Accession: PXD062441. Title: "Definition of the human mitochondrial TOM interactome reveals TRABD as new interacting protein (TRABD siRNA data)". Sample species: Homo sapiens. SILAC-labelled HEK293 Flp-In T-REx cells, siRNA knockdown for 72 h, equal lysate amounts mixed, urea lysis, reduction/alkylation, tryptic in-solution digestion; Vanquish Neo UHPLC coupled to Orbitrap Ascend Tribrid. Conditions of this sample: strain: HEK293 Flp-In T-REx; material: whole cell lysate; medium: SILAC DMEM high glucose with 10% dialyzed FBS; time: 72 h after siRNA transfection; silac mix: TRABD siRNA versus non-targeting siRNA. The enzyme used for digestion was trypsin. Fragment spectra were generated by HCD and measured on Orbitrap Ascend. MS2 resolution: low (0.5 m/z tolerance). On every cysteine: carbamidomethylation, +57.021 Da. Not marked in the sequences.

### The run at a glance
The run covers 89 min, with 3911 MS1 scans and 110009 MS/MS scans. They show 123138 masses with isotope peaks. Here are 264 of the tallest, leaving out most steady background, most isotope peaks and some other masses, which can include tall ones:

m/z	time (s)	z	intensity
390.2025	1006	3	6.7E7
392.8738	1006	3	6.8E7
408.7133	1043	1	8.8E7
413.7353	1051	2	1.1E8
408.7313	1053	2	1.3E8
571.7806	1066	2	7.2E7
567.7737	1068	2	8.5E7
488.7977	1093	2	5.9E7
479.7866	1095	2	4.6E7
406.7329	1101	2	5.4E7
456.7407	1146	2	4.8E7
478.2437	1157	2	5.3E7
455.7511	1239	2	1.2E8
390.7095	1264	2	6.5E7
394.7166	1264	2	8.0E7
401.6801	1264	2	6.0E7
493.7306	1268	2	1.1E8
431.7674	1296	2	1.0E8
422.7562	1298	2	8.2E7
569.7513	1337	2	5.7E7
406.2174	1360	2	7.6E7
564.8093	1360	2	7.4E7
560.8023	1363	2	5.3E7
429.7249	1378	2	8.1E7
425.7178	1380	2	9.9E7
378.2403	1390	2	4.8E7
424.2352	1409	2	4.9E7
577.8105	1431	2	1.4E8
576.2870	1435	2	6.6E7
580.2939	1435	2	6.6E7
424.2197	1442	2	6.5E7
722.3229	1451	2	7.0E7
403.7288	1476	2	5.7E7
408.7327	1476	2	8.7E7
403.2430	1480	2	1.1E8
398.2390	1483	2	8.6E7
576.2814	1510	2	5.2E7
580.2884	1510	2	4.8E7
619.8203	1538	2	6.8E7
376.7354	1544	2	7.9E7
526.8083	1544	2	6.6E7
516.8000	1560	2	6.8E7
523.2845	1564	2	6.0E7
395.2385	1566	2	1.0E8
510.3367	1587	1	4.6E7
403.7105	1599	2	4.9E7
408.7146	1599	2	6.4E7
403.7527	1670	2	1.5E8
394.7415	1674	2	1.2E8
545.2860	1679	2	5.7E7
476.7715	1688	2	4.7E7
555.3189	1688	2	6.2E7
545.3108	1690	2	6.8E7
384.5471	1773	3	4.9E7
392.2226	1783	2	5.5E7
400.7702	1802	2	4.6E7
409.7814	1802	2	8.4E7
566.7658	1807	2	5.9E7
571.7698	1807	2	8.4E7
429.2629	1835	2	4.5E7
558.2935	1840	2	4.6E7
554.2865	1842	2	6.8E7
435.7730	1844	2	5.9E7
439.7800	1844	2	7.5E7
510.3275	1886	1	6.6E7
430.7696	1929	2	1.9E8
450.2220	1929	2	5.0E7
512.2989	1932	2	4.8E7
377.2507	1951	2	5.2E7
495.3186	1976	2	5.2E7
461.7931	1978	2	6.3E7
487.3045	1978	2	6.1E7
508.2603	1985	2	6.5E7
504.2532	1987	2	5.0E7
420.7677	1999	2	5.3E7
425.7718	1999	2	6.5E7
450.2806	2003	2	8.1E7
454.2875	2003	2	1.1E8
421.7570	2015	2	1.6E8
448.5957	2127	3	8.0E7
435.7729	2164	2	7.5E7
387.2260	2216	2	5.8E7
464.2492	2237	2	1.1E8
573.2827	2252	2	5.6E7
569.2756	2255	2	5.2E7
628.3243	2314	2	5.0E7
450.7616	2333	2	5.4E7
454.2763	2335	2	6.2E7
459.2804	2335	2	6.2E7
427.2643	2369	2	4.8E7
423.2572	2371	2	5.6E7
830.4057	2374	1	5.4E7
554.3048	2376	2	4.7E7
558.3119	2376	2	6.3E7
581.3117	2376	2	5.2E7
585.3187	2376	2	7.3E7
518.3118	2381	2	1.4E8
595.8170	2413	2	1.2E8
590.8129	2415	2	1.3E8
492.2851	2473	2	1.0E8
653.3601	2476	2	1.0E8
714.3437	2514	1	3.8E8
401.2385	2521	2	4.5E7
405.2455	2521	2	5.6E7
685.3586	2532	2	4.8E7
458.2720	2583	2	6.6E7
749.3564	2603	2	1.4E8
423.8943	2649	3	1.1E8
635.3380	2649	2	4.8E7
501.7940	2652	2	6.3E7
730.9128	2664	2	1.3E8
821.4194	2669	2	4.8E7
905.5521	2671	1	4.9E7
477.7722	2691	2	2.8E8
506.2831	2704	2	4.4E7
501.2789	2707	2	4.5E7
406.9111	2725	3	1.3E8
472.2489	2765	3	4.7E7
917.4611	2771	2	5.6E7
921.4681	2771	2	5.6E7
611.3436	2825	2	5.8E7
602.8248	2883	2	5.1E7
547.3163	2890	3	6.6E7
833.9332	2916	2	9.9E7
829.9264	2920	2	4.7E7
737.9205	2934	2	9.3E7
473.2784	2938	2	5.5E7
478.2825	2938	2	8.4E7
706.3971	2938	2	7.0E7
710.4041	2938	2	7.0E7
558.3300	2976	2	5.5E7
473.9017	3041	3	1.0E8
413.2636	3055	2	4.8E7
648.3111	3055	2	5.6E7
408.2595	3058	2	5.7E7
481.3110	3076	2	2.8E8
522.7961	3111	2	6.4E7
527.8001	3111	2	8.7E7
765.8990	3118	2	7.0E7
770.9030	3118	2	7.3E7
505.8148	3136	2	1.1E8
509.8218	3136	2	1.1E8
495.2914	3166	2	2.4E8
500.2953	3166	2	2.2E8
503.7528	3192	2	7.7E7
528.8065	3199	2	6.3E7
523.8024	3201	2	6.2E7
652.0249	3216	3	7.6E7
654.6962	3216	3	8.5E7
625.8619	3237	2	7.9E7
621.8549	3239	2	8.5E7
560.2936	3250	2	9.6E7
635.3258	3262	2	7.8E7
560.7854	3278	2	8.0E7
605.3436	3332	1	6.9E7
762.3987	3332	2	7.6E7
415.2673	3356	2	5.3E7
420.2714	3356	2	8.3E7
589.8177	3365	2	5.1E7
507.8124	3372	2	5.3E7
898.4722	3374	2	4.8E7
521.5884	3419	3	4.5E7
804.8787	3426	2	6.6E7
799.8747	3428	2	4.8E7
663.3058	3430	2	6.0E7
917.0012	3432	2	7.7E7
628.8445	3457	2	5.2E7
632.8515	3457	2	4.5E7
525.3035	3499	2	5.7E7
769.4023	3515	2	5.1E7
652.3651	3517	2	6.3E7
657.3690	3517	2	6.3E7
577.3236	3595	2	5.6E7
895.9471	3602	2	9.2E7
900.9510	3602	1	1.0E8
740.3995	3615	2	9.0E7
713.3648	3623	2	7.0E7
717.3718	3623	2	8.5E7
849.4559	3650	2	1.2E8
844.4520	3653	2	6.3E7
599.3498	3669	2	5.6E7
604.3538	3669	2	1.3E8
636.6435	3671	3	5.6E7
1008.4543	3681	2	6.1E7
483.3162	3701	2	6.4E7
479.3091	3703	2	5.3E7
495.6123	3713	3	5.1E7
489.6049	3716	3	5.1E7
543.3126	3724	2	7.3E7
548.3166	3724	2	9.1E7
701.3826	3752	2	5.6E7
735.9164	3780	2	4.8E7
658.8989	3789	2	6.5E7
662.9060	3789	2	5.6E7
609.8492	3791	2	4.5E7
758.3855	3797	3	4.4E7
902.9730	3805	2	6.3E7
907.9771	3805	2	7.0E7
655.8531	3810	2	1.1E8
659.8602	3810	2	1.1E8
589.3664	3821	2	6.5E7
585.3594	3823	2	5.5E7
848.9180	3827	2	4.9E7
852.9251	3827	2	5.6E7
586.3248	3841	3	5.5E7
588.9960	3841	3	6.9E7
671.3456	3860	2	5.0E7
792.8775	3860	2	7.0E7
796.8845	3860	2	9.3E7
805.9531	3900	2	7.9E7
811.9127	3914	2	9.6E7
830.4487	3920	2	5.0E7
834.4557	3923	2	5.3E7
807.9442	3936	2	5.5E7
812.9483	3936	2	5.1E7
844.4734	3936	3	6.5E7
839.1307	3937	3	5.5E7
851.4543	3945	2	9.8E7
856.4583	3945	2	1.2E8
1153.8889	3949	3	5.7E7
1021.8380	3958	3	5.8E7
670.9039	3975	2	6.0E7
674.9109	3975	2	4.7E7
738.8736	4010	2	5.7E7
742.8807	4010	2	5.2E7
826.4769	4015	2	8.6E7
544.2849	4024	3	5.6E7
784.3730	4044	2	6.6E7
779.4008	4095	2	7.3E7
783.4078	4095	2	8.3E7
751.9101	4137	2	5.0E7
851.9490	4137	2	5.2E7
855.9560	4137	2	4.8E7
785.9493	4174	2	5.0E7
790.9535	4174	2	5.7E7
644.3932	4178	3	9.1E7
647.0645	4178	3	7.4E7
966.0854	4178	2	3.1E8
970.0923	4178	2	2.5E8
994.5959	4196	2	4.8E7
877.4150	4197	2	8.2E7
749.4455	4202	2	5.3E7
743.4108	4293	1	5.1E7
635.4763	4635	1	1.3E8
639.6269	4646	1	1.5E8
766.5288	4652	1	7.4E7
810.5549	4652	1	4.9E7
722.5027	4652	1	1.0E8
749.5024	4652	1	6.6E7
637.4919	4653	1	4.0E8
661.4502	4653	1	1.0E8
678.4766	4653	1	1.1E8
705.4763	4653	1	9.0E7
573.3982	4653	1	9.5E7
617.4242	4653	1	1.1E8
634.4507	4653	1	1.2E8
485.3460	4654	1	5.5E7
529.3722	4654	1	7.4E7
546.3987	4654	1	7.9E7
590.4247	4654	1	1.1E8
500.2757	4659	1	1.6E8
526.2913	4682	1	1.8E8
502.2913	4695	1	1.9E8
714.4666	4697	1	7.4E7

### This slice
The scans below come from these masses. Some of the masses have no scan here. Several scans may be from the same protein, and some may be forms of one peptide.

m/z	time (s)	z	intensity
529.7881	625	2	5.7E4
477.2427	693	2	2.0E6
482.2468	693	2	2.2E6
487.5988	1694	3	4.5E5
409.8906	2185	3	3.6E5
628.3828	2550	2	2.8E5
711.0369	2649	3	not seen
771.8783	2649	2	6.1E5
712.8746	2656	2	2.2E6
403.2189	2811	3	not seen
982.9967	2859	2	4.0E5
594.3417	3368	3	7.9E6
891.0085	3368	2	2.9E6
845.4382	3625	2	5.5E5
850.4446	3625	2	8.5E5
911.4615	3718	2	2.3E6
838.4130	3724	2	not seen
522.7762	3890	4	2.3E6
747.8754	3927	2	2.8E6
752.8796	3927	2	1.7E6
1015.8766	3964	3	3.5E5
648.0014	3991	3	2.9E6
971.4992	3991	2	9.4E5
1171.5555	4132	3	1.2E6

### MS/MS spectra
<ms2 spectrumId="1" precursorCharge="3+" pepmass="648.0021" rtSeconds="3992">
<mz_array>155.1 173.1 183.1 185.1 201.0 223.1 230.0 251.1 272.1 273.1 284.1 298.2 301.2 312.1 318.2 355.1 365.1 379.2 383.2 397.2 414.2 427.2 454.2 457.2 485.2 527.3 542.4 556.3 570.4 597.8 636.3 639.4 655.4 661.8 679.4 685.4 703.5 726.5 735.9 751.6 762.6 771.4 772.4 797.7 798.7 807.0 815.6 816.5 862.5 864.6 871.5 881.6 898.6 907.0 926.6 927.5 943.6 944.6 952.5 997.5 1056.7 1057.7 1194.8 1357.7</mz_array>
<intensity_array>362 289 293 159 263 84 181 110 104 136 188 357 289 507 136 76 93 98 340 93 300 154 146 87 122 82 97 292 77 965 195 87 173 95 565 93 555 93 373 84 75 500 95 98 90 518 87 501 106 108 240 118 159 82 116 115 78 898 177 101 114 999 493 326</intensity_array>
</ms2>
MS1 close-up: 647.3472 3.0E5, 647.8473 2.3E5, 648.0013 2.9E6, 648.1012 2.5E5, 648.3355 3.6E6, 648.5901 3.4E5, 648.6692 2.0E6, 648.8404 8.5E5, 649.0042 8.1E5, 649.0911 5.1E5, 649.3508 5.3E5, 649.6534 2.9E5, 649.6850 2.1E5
Ranking:
  EAEAAIYHLQLFEELR(+10.01) (0.99)
Peak labels:
y8 1057.7
y9++ 597.8
y7 944.6
y10++ 679.4
y5 703.5
y13++ 807.0
b3-H2O 312.1
y6 816.5
y12++ 771.4
y9 1194.8
y11++ 735.9
y2 298.2
b4-H2O 383.2
y10 1357.7
b2-H2O 183.1
y4 556.3
a2 173.1
y14++ 871.5
y1 185.1
y3 427.2
b5-H2O 454.2
y7-H2O 926.6
y14-H2O++ 862.5
y15++ 907.0
y12-H2O++ 762.6

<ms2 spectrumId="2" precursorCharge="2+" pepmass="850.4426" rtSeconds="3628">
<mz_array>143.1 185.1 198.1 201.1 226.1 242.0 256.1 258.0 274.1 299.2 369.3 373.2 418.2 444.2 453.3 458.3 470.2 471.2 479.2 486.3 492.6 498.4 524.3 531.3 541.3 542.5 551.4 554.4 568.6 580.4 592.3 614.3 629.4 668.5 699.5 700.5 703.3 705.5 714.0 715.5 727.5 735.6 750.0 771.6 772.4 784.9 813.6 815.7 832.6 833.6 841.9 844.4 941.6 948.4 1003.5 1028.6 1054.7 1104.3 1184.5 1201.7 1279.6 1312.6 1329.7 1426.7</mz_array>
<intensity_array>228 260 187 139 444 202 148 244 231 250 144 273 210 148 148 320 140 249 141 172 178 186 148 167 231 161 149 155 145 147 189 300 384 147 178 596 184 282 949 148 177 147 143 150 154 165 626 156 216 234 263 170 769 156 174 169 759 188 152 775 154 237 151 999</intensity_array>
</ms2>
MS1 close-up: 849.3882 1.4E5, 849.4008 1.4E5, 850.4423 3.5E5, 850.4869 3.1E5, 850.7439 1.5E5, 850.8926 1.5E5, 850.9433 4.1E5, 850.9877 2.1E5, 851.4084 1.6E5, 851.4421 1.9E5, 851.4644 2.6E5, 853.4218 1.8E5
Ranking:
  LCPQFLQLASANTAR(+10.01) (0.99)
Peak labels:
y13 1426.7
y13++ 714.0
y11 1201.7
y9 941.6
y10 1054.7
y8 813.6
y7 700.5
y6 629.4
y1 185.1
y4 or a4 471.2
y12-NH3 1312.6
b2 274.1
y12 1329.7
y2 or b2-H2O 256.1
y5-H2O 524.3
y4-H2O 453.3

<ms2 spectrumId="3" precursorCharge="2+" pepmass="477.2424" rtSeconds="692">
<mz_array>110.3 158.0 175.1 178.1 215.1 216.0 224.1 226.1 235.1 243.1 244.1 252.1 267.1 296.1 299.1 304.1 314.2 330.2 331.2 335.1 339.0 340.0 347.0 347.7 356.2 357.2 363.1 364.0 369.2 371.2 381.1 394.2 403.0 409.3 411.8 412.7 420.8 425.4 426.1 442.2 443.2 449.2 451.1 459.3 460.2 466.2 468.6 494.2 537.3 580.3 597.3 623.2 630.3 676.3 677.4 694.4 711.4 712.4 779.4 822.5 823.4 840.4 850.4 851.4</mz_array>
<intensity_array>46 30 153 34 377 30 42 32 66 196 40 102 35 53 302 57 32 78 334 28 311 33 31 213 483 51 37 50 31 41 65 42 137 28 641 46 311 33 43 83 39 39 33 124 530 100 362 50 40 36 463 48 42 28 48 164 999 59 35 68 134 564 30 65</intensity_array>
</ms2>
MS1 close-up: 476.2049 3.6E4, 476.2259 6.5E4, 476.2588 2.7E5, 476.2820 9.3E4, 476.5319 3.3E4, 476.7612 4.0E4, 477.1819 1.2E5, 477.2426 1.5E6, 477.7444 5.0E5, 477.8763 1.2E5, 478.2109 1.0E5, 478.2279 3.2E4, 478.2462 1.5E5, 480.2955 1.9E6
Ranking:
  IENHEGVR (0.99)
Peak labels:
y6 711.4
y7 840.4
y4 460.2
y6++ 356.2
y5 597.3
a2 215.1
parent-H2O++ 468.6
y3 331.2
y7++ 420.8
y5++ 299.1
b2 243.1
y6-NH3 694.4
y1 175.1
y7-NH3 823.4
a4 466.2
y4-H2O 442.2
y6 13C 712.4
b3 357.2
b4 494.2
b5 623.2
y5-NH3 580.3
b7 779.4
y3-NH3 314.2

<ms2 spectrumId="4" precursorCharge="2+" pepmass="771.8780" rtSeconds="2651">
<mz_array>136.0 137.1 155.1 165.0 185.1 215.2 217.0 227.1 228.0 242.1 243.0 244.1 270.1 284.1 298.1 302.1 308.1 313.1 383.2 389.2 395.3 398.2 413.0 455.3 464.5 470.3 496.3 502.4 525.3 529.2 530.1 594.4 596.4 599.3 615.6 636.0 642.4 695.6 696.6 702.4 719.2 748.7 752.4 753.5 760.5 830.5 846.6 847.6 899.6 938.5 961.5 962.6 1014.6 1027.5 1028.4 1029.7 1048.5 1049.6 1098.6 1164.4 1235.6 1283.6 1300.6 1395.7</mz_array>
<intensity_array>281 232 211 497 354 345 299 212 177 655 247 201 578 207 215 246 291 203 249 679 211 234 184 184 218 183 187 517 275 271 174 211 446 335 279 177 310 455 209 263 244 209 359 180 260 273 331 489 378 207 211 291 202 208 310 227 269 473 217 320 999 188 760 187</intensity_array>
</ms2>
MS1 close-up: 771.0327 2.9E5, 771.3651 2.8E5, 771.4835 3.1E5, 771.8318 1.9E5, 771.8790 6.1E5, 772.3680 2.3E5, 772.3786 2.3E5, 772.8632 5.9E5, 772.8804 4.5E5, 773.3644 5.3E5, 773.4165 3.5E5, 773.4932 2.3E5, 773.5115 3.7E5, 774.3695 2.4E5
Ranking:
  IEDGNDFGVAIQEK(+8.01) (0.99)
Peak labels:
y12 1300.6
y6 695.6
y5 596.4
y8 899.6
y7 752.4
a2 215.2
y4 525.3
b5 529.2
b4-NH3 398.2
y1 155.1
y3-NH3 395.3
y6 13C 696.6
y2 284.1
y9 1014.6
y12-NH3 1283.6
y7 13C 753.5

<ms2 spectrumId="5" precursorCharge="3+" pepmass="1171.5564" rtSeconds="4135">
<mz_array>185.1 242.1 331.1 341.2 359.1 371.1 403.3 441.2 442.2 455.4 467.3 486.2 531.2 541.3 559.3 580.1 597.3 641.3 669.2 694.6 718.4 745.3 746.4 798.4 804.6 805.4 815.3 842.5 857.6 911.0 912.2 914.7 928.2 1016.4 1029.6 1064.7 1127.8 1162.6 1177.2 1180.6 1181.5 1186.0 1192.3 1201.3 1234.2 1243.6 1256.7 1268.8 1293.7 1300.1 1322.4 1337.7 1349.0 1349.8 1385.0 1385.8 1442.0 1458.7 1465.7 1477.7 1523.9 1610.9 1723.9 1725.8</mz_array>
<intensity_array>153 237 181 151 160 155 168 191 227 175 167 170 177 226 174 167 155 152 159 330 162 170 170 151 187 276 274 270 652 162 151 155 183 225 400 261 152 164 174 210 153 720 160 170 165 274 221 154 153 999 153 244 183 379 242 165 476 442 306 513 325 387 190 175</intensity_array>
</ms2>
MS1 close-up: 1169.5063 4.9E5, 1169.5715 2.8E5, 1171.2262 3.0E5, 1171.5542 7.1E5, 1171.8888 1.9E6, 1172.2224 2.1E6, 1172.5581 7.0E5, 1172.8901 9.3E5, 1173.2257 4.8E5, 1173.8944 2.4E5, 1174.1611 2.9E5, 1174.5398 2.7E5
Ranking:
  AEGSDVANAVLDGADCIMLSGETAK(+8.01)GDYPLEAVR(+10.01) (0.99)
Peak labels:
y24++ 1300.1
y22++ 1186.0
y7 857.6
y28++ 1477.7
y27++ 1442.0
b29++ 1458.7
y9 1029.6
y15 1610.9
y25++ 1349.8
y6 694.6
y14 1523.9
b9 815.3
y23++ 1243.6
y19++ 1064.7
y12 1337.7
b5-H2O 442.2
b6-H2O 541.3
y16 1723.9
y17++ 928.2
b6 559.3
y22-H2O++ 1177.2
y4-NH3 467.3
y5 597.3
y1 185.1
b9-NH3 798.4

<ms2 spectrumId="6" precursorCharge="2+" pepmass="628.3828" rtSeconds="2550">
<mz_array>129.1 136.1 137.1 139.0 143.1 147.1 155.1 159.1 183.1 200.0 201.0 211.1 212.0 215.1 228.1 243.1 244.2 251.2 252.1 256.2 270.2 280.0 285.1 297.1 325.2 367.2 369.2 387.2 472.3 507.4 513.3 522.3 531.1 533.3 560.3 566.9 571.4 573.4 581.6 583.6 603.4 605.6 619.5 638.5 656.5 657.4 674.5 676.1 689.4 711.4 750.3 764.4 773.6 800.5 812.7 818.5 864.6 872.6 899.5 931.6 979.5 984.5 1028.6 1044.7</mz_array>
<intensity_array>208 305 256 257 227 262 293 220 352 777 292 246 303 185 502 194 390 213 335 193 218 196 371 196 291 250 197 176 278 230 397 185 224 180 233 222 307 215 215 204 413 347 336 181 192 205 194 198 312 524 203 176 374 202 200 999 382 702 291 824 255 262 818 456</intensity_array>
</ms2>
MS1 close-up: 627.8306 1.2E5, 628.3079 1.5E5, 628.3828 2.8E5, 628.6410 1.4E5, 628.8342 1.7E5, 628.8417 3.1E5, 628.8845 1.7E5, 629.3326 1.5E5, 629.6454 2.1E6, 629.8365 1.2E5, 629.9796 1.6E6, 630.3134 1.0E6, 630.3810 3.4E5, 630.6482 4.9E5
Ranking:
  NLGVVVAPHTLK(+8.01) (0.99)
Peak labels:
y10 1028.6
a2 200.0
y8 872.6
b2 228.1
y5 603.4
y7 773.6
b3 285.1
parent-H2O++ 619.5
y11++ 571.4
y1 155.1
b4-NH3 367.2
b2-NH3 211.1
y2-NH3 251.2
y6-NH3 657.4
b8 750.3
y3 369.2
y6 674.5
y7++ 387.2

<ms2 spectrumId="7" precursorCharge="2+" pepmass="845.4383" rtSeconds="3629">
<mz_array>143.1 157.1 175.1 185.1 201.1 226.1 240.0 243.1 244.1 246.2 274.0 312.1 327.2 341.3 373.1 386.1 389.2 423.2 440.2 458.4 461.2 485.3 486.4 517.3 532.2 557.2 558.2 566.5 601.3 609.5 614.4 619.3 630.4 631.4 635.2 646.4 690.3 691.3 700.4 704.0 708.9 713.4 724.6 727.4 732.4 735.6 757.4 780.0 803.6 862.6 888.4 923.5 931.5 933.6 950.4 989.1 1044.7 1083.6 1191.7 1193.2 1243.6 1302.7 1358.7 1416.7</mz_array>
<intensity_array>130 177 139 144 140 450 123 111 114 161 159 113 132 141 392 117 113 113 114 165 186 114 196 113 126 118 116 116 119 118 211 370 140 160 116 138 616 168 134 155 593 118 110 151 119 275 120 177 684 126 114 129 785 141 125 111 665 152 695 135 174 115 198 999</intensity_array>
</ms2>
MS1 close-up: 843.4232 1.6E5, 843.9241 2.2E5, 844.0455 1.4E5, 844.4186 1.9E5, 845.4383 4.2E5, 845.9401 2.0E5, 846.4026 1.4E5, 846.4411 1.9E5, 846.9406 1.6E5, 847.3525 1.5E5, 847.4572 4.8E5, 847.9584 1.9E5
Relative to scan 2, this peptide measures about 10.01 Da lighter. The peaks in common include scan 2's b2. Shifted by that mass: scan 2's y1 to 175.1, y6 to 619.3, y7 to 690.3, y8 to 803.6, y9 to 931.5.
Ranking:
  LCPQFLQLASANTAR (0.99)
Peak labels:
y13 1416.7
y9 931.5
y11 1191.7
y8 803.6
y10 1044.7
y7 690.3
y13++ 708.9
y6 619.3
y4 461.2
y1-H2O 157.1
y7 13C 691.3
y2 or a2 246.2
b2 274.0
y1 175.1
b5 646.4
y5 532.2
y6-H2O 601.3
y12-NH3 1302.7

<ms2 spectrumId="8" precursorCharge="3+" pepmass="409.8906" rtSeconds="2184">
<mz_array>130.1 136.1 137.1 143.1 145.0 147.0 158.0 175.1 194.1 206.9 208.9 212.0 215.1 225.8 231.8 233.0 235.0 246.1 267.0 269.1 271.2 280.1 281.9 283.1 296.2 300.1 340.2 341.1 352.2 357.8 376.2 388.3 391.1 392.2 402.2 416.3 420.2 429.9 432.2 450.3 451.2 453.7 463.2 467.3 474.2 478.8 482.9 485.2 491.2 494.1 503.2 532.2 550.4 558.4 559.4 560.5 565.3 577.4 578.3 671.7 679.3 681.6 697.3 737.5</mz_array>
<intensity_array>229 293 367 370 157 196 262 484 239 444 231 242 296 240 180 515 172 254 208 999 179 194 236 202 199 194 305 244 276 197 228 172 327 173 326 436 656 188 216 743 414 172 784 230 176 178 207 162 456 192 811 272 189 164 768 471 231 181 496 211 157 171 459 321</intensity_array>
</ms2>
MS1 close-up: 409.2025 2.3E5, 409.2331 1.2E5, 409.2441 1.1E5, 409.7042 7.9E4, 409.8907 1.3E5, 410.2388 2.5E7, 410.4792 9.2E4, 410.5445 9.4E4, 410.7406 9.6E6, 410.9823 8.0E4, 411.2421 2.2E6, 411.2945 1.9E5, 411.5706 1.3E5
Ranking:
  R(+10.01)PVGASFSFGGK(+8.01) (0.99)
Peak labels:
y3 269.1
y5 503.2
b4 420.2
b6 578.3
b5 491.2
y4 416.3
b4-H2O 402.2
b5++ or b2-H2O 246.1
y2 212.0
y2-H2O 194.1
y10++ 482.9
y5-H2O 485.2

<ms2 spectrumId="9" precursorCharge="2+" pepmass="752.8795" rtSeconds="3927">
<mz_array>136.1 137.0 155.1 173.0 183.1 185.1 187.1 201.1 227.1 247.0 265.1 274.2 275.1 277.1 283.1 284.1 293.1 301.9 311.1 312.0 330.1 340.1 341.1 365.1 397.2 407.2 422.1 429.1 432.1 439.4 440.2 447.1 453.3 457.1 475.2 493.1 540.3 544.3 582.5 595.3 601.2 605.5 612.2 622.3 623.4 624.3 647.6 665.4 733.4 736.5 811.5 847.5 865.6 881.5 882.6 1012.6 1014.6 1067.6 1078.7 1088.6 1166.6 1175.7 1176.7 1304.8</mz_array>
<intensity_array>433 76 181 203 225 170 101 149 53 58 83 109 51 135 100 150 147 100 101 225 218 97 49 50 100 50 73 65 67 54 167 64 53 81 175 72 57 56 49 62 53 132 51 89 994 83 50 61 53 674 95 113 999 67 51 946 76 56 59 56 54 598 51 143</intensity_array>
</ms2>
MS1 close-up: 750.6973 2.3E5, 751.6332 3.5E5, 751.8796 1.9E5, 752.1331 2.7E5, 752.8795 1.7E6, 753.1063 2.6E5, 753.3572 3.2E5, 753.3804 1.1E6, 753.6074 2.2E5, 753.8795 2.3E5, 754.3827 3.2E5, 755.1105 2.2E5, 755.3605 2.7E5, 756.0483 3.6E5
Ranking:
  EAEYFELPELVR(+10.01) (0.99)
Peak labels:
y7 865.6
y5 623.4
y8 1012.6
y6 736.5
y9 1175.7
imm(Y) 136.1
b2-H2O 183.1
b3-H2O 312.0
b3 330.1
a2 173.0
b4-H2O 475.2
y1 185.1
b2 201.1
y10 1304.8
y5-H2O 605.5
y7-H2O 847.5
y3 397.2
b5-H2O 622.3
y5 13C 624.3
b4 493.1
a5 612.2
y9 13C 1176.7

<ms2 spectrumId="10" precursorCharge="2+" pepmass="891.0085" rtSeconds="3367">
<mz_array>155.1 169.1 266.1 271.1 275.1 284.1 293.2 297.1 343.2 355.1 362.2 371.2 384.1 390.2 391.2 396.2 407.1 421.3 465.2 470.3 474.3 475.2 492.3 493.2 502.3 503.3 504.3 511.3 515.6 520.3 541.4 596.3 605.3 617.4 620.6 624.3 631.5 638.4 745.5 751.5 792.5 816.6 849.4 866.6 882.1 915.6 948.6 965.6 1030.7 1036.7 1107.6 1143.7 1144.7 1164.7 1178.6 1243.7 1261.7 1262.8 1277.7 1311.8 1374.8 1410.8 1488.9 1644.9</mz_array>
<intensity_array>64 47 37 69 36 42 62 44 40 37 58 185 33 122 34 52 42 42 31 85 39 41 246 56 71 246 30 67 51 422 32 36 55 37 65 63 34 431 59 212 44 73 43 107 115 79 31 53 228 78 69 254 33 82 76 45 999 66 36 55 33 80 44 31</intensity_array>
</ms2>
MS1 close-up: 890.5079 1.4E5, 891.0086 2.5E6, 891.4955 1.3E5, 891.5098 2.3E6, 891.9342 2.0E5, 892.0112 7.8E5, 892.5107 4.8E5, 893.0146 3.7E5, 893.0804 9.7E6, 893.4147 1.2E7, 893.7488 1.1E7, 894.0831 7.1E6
Ranking:
  K(+8.01)GVNLPGAAVDLPAVSEK(+8.01) (0.99)
Peak labels:
y13 1261.7
y6 638.4
b5 520.3
b12 1143.7
a5 492.3
b5-NH3 503.3
b11 1030.7
y7 751.5
y3 371.2
b4-NH3 390.2
parent-H2O++ 882.1
y8 866.6
y4 470.3
y12 1164.7
b15 1410.8
b10 915.6
y10 1036.7
b9 816.6
b5-H2O 502.3
y11 1107.6
y13 13C 1262.8
y1 155.1
b3 293.2
b8 745.5
b14 1311.8
y9 965.6
y13-H2O 1243.7
y15 1488.9
y2 284.1
y9-H2O++ 474.3
b6 617.4
b3-H2O 275.1
y13++ 631.5
b4-NH3 13C 391.2
y14 1374.8
b12 13C 1144.7
y5 541.4
y17 1644.9
y9-NH3 948.6
b5-NH3 13C 504.3

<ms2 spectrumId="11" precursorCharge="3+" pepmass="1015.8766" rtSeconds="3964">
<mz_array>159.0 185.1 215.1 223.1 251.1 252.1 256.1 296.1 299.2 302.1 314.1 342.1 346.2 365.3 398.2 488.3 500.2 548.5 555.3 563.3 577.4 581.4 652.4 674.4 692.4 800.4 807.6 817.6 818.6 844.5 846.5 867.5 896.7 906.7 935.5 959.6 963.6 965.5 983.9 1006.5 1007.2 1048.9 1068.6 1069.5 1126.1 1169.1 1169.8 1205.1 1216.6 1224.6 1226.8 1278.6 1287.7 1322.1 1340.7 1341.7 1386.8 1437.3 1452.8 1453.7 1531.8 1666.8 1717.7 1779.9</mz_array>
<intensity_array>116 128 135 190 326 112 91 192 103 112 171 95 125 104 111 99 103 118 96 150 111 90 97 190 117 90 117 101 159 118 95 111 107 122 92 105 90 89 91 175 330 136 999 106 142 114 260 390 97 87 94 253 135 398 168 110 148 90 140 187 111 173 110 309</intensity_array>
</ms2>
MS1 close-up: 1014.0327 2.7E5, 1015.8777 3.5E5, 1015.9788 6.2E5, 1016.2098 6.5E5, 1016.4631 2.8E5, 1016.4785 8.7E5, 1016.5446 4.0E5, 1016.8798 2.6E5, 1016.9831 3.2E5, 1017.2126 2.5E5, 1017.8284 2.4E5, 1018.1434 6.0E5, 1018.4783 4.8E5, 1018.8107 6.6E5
Ranking:
  TATESFASDPILYR(+10.01)PVAVALDTK(+8.01)GPEIR(+10.01) (0.99)
Peak labels:
y19++ 1068.6
y24++ 1322.1
y22++ 1205.1
b10 1007.2
y21++ 1169.8
y23++ 1278.6
y7 818.6
y5-H2O 563.3
y13 or y25++ 1386.8
y20++ 1126.1
y12 1287.7
y1 185.1
y11 1216.6
b3-H2O 256.1
y5 581.4
y17++ 963.6
y7-H2O 800.4
y26++ 1437.3

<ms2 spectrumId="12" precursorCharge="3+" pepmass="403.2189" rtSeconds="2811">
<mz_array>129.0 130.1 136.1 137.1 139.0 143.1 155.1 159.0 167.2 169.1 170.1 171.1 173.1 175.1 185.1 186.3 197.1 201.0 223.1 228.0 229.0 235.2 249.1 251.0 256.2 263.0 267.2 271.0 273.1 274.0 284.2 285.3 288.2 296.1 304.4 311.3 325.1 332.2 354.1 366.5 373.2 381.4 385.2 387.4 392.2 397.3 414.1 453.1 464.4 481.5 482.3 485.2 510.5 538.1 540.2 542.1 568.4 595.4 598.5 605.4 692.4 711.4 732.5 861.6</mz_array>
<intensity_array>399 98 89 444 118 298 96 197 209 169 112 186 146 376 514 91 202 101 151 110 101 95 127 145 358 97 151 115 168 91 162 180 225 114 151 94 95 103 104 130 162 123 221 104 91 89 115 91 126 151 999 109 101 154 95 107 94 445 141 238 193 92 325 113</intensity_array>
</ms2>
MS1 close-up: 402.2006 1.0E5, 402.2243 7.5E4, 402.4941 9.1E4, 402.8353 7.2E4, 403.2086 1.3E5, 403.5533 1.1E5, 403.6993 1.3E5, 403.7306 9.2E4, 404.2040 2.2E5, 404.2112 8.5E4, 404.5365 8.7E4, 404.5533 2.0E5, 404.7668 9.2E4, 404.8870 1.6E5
Ranking:
  AGAFEHLPSLR(+10.01) (0.99)
Peak labels:
y4 482.3
y1 185.1
y5 595.4
b2 129.0
y6 732.5
y3 385.2
y7 861.6
parent-H2O+++ 397.3

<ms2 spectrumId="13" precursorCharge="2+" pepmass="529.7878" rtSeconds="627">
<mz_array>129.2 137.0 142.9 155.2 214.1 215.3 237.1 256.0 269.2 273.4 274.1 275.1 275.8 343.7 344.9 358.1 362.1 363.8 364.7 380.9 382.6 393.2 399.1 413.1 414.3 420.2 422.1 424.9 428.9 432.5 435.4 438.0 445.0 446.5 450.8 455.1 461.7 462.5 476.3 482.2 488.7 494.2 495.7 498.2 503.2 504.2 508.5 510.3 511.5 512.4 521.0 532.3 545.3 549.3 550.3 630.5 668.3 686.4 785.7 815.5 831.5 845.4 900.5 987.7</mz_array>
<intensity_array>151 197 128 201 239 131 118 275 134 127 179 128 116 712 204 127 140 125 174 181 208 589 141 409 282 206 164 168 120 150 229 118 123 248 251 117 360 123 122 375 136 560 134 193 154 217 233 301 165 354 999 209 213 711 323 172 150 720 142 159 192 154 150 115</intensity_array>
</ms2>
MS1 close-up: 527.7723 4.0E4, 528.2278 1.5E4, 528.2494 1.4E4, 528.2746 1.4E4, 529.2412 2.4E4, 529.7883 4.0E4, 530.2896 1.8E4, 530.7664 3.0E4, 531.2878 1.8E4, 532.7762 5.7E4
Ranking:
  ASDVHEVR(+10.01)K(+8.01) (0.99)
Peak labels:
parent-H2O++ 521.0
y5 686.4
y5++ 343.7
y4 549.3
y6++ 393.2
y8++ 494.2
y4 13C 550.3
b5 510.3
b3-H2O or b5++ 256.0
y7++ 450.8
y4-NH3 532.3
y3 420.2
y1 155.2
y1-H2O 137.0
b3 274.1
y7 900.5
y6 785.7
y8 987.7

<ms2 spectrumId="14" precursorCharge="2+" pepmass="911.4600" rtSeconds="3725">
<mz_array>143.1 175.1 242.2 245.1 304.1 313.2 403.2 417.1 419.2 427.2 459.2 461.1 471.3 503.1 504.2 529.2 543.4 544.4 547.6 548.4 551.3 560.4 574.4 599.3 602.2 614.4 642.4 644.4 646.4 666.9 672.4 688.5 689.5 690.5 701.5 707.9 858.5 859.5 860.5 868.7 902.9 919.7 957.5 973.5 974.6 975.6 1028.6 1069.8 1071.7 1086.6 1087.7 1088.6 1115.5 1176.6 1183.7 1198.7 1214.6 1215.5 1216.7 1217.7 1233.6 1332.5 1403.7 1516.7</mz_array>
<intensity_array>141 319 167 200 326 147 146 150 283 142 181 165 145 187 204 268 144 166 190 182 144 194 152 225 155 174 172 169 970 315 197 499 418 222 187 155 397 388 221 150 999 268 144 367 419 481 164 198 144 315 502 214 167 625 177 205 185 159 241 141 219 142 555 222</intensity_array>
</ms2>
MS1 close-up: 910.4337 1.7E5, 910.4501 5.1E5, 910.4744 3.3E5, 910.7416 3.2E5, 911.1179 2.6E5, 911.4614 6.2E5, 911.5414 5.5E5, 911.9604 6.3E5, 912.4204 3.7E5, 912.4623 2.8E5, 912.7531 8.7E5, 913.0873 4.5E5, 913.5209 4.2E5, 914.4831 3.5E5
Ranking:
  RFDEILEASDGIMVAR (0.99)
Peak labels:
parent-H2O++ 902.9
y6 646.4
b10 1176.6
y13 1403.7
b8 974.6
b2 304.1
y1 175.1
b3 419.2
b11-NH3 1216.7
b11 1233.6
y4-NH3 459.2
b5-NH3 644.4
b8-NH3 957.5
b11-NH3 13C 1217.7

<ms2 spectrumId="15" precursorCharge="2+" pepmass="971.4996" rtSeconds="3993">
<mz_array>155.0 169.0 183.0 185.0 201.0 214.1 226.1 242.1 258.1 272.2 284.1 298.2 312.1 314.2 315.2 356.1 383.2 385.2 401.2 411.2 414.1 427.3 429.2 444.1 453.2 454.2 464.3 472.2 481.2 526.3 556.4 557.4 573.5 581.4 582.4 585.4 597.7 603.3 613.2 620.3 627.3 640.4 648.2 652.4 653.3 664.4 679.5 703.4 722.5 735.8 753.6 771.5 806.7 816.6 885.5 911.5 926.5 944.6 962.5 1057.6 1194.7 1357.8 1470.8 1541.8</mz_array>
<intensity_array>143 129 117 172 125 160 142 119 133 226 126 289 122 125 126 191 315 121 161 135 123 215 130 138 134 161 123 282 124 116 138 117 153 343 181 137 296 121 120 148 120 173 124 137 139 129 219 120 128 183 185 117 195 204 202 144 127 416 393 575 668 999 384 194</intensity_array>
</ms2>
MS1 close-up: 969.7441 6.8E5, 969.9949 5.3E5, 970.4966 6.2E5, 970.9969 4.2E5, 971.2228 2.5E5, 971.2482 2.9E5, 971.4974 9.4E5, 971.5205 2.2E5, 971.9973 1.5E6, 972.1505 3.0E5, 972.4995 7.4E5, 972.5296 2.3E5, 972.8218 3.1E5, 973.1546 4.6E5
Same neutral mass as scan 1, at another charge and at about the same time. Shared peaks include scan 1's y6, y7, y8, y9, y10, y10++, y11++ and y12++.
Ranking:
  EAEAAIYHLQLFEELR(+10.01) (0.99)
Peak labels:
y10 1357.8
y9 1194.7
y8 1057.6
y7 944.6
parent-H2O++ 962.5
y11 1470.8
b4-H2O 383.2
y2 298.2
b5 472.2
y10++ 679.5
y3 427.3
y6 816.6
b8 885.5
y12 1541.8
y11++ 735.8
y1 185.0
b4 401.2
b5-H2O 454.2
y4 556.4
a5 444.1
b6 585.4
y7-H2O 926.5
b2 201.0
b3-H2O 312.1
y5 703.4
b2-H2O 183.0
y12++ 771.5

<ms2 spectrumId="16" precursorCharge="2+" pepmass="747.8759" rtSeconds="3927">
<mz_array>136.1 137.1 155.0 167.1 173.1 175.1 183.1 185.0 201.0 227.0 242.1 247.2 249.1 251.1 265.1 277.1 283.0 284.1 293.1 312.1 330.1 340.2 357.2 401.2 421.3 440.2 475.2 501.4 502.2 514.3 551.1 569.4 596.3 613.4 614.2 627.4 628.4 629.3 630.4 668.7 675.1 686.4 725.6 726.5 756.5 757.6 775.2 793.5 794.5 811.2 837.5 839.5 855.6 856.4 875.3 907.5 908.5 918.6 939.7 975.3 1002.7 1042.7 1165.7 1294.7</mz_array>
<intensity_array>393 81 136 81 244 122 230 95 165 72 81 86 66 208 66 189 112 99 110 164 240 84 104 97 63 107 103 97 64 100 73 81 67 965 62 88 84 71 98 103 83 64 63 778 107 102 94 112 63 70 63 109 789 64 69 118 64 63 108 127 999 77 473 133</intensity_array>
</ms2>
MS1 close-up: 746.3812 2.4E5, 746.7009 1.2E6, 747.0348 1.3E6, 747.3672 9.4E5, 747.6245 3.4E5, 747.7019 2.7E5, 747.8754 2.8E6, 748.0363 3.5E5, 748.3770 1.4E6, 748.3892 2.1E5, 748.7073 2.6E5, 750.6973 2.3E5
Against scan 9, the neutral mass is about 10.01 Da lighter. Recurring here: scan 9's b2 and b3. Moved by the same mass: that scan's y1 to 175.1, y5 to 613.4, y6 to 726.5, y7 to 855.6, y8 to 1002.7.
Ranking:
  EAEYFELPELVR (0.99)
Peak labels:
y8 1002.7
y5 613.4
y7 855.6
y6 726.5
y9 1165.7
imm(Y) 136.1
a2 173.1
b3 330.1
b2-H2O 183.1
b2 201.0
b3-H2O 312.1
y10 1294.7
y1 175.1
b4-H2O 475.2
y5-NH3 596.3
y7-H2O 837.5

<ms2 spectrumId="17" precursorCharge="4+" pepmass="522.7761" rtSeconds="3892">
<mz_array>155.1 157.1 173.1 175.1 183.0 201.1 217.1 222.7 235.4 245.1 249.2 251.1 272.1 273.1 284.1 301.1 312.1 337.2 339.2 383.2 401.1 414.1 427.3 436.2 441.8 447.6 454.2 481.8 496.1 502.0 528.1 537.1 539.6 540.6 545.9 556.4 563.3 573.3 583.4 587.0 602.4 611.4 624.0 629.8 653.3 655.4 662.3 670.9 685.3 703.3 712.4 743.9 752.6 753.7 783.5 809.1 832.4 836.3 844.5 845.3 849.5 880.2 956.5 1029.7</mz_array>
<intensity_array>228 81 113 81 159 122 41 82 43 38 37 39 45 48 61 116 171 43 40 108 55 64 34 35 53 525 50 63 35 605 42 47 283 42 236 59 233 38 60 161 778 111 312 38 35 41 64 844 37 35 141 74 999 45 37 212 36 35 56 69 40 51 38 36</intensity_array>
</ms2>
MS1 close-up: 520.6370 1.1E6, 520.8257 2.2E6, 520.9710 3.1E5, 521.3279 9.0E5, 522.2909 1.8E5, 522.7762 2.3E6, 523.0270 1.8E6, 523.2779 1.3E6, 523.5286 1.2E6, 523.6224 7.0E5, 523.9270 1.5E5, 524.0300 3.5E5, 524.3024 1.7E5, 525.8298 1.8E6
Relative to scan 15, the neutral mass is about 146.09 Da heavier. The peaks in common include that scan's b2 and b4. Moved by the same mass, divided by the ion's charge: scan 15's y3 to 573.3 (y4 here), y5 to 849.5 (y6 here), y10++ to 752.6 (y11++ here), y11++ to 809.1 (y12++ here), y12++ to 844.5 (y13++ here).
Ranking:
  EAEAAIYHLQLFEELRR (0.99)
Peak labels:
y11++ 752.6
y10++ 670.9
y9++ 602.4
y11+++ 502.0
y10+++ 447.6
y12+++ 539.6
y8++ 545.9
y13+++ or b10++ 563.3
y12++ 809.1
b3-H2O 312.1
y14+++ 587.0
b2-H2O 183.0
b2 201.1
a2 173.1
b11-H2O++ 611.4
b4-H2O 383.2
y3++ 222.7
y1-H2O 157.1
y1 175.1
y13++ 844.5
b4 401.1
b5-H2O 454.2
y6 849.5
y4 573.3
y6-NH3 832.4
y3-NH3 427.3

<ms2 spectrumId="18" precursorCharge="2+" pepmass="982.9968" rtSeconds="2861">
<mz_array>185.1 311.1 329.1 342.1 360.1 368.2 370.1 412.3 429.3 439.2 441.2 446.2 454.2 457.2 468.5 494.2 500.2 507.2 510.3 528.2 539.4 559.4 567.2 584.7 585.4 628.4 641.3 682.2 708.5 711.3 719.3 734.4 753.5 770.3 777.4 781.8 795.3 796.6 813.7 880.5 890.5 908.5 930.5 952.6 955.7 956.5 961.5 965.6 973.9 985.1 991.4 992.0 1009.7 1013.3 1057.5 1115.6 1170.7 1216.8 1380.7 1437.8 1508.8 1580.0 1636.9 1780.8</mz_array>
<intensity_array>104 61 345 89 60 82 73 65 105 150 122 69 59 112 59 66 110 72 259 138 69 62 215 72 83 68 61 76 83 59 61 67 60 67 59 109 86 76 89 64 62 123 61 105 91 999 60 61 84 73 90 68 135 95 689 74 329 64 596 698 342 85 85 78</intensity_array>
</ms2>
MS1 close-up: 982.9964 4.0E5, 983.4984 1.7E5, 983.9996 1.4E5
Ranking:
  SPSGGAAGPLLTPSQSLDGSR(+10.01) (0.99)
Peak labels:
y9 956.5
y14 1437.8
y10 1057.5
y13 1380.7
b4 or y3 329.1
y15 1508.8
y11 1170.7
b7-H2O 510.3
b8-H2O 567.2
b6-H2O 439.2
b7 528.2
b12 1009.7
b11 908.5
b6 457.2
a7 500.2
a6 429.3
y1 or b2 185.1
b10 795.3
y17 or b18 1636.9
y16 1580.0
parent-H2O++ 973.9
b8 585.4
b5-H2O 368.2
b9 682.2
y5-H2O 539.4
a11 880.5
b11-H2O 890.5
b4-H2O 311.1
y20-H2O++ 930.5
b10-H2O 777.4

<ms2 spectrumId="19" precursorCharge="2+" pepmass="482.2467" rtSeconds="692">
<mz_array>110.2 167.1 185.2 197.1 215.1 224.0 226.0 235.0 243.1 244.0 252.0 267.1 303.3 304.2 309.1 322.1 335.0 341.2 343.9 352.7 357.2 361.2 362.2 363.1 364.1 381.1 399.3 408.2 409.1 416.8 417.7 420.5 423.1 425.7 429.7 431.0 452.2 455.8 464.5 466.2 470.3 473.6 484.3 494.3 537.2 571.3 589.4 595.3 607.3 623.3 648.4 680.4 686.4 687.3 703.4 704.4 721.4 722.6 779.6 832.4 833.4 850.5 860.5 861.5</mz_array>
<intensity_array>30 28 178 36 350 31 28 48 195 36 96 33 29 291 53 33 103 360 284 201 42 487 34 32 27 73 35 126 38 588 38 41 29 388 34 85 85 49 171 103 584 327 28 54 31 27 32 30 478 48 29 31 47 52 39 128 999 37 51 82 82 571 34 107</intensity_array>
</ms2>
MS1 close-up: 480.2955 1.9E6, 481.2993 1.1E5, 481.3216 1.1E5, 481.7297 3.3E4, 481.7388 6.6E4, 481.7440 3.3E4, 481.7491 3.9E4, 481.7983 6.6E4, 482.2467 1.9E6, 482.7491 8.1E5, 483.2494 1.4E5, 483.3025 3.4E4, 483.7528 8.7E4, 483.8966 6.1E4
Compared with scan 3, the neutral mass is about 10.01 Da heavier. Recurring here: scan 3's b2, b3, b4 and b5. Moved by the same mass, divided by the ion's charge: that scan's y1 to 185.2, y3 to 341.2, y4 to 470.3, y5 to 607.3, y5++ to 304.2.
Ranking:
  IENHEGVR(+10.01) (0.99)
Peak labels:
y6 721.4
y4 470.3
y7 850.5
y6++ 361.2
y5 607.3
y7++ 425.7
y3 341.2
a2 215.1
parent-H2O++ 473.6
y5++ 304.2
b2 243.1
y1 185.2
y6-NH3 704.4
y4-H2O 452.2
y7-H2O 832.4
b4 494.3
b5 623.3
b3 357.2
y6-H2O 703.4
y6 13C 722.6
y2-NH3 267.1
y5-H2O 589.4
b6 680.4
a5 595.3
imm(H) 110.2
y1-H2O 167.1

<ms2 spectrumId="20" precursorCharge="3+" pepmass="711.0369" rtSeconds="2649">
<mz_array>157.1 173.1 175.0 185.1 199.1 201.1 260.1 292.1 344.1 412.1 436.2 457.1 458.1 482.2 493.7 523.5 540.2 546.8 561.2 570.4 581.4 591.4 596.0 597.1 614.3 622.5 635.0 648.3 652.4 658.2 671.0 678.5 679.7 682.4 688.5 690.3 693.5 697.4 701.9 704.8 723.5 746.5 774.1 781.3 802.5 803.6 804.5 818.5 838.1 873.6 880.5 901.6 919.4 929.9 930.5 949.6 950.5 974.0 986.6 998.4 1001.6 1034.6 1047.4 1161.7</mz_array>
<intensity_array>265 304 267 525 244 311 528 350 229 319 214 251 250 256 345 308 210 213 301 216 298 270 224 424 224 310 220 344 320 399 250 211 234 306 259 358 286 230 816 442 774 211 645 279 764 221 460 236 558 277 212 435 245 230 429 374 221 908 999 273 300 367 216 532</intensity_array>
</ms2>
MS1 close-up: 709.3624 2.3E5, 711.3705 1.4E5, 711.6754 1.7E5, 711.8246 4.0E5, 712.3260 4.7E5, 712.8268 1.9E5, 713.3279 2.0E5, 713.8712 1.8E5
Ranking:
  SPSGGAAGPLLTPSQSLDGSR(+10.01)R(+10.01) (0.90)
Peak labels:
y20++ or b21++ 974.0
y6 723.5
y15++ 802.5
y14++ 774.1
y16++ 838.1
y1 or b2 185.1
b16++ 704.8
y19++ 930.5
b15-H2O++ 652.4
b9 or y21+++ 682.4
y17++ 873.6
a2 157.1
b6 457.1

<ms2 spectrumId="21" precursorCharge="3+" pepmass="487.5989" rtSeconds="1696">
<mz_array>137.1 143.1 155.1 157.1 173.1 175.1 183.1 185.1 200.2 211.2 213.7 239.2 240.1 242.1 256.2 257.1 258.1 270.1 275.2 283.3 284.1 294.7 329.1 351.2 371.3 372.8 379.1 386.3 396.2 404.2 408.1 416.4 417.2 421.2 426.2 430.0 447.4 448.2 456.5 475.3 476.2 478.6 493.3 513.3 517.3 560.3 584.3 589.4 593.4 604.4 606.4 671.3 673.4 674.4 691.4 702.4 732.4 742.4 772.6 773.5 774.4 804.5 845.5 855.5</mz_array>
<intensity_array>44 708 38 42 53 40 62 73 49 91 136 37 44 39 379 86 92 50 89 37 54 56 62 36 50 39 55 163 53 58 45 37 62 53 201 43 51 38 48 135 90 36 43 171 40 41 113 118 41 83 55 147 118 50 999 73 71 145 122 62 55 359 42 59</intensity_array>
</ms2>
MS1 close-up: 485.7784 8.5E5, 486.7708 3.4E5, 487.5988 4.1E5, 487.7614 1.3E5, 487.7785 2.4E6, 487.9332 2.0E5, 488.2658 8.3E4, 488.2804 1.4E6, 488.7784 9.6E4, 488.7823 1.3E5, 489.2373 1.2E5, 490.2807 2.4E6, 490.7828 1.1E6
Ranking:
  QVQHILASASPSGR(+10.01) (0.99)
Peak labels:
a6 691.4
y4 426.2
y5 513.3
y7 671.3
y8 742.4
y4++ 213.7
b5-NH3 589.4
y6 584.3
b2-NH3 211.2
y1 185.1
b6-NH3 702.4
y3 329.1
y9 855.5
b5 606.4
a2 200.2
b4 493.3
y2 242.1

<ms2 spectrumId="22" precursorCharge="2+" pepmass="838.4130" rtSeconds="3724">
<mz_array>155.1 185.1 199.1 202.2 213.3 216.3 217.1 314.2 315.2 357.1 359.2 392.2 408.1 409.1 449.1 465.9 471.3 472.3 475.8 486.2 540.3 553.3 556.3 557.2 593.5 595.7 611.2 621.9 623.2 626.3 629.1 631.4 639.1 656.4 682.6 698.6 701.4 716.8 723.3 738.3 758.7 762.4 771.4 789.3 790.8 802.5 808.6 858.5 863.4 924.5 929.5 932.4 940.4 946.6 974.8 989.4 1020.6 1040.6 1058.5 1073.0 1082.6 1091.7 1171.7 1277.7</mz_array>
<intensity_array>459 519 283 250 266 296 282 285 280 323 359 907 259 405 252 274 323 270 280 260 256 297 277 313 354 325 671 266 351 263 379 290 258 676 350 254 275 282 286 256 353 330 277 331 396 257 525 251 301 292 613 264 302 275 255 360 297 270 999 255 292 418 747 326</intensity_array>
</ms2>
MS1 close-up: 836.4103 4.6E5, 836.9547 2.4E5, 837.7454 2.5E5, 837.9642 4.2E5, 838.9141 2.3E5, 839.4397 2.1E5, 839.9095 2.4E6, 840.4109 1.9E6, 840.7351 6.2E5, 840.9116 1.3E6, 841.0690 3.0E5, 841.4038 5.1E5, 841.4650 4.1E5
Ranking:
  FDEILEASDGIMVAR(+10.01) (0.99)
Peak labels:
y10 1058.5
b3 392.2
y11 1171.7
y6 656.4
y9 929.5
y1 185.1
b9 1020.6
y7 771.4
y10-H2O 1040.6
y4 486.2
y13-H2O++ 698.6
y8 858.5

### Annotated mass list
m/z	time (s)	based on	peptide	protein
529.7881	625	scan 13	ASDVHEVR(+10.01)K(+8.01)	PKM
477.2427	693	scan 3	IENHEGVR	PKM
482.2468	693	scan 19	IENHEGVR(+10.01)	PKM
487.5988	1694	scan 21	QVQHILASASPSGR(+10.01)	SEC31A
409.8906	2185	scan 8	R(+10.01)PVGASFSFGGK(+8.01)	SEC31A
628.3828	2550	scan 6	NLGVVVAPHTLK(+8.01)	MRPL9
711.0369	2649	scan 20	SPSGGAAGPLLTPSQSLDGSR(+10.01)R(+10.01)	KCTD12
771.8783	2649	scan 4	IEDGNDFGVAIQEK(+8.01)	PSME2
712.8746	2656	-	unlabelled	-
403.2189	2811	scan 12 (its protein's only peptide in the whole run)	AGAFEHLPSLR(+10.01)	TPBG (rests on one peptide)
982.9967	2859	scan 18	SPSGGAAGPLLTPSQSLDGSR(+10.01)	KCTD12
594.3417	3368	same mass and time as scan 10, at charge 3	K(+8.01)GVNLPGAAVDLPAVSEK(+8.01)	PKM
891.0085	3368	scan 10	K(+8.01)GVNLPGAAVDLPAVSEK(+8.01)	PKM
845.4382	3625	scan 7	LCPQFLQLASANTAR	STAMBP
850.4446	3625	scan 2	LCPQFLQLASANTAR(+10.01)	STAMBP
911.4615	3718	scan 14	RFDEILEASDGIMVAR	PKM
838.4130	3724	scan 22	FDEILEASDGIMVAR(+10.01)	PKM
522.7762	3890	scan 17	EAEAAIYHLQLFEELRR	PKM
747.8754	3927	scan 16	EAEYFELPELVR	KCTD12
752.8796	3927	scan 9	EAEYFELPELVR(+10.01)	KCTD12
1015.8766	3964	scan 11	TATESFASDPILYR(+10.01)PVAVALDTK(+8.01)GPEIR(+10.01)	PKM
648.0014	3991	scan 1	EAEAAIYHLQLFEELR(+10.01)	PKM
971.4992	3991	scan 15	EAEAAIYHLQLFEELR(+10.01)	PKM
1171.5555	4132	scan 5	AEGSDVANAVLDGADCIMLSGETAK(+8.01)GDYPLEAVR(+10.01)	PKM

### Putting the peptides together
- Scans 1, 3, 5, 10, 11, 13, 14, 15, 17, 19 and 22: 9 peptides of Pyruvate kinase PKM (PKM, P14618). These scans cover residues 93-120, 207-224, 248-256, 271-294, 343-376 and 384-400 of its 531 residues.
- Scans 8 and 21: 2 peptides of Protein transport protein Sec31A (SEC31A, O94979). These scans cover residues 179-192 and 392-403 of its 1220 residues.
- Scans 9, 16, 18 and 20: 3 peptides of BTB/POZ domain-containing protein KCTD12 (KCTD12, Q96CX2). These scans cover residues 116-127 and 185-206 of its 325 residues.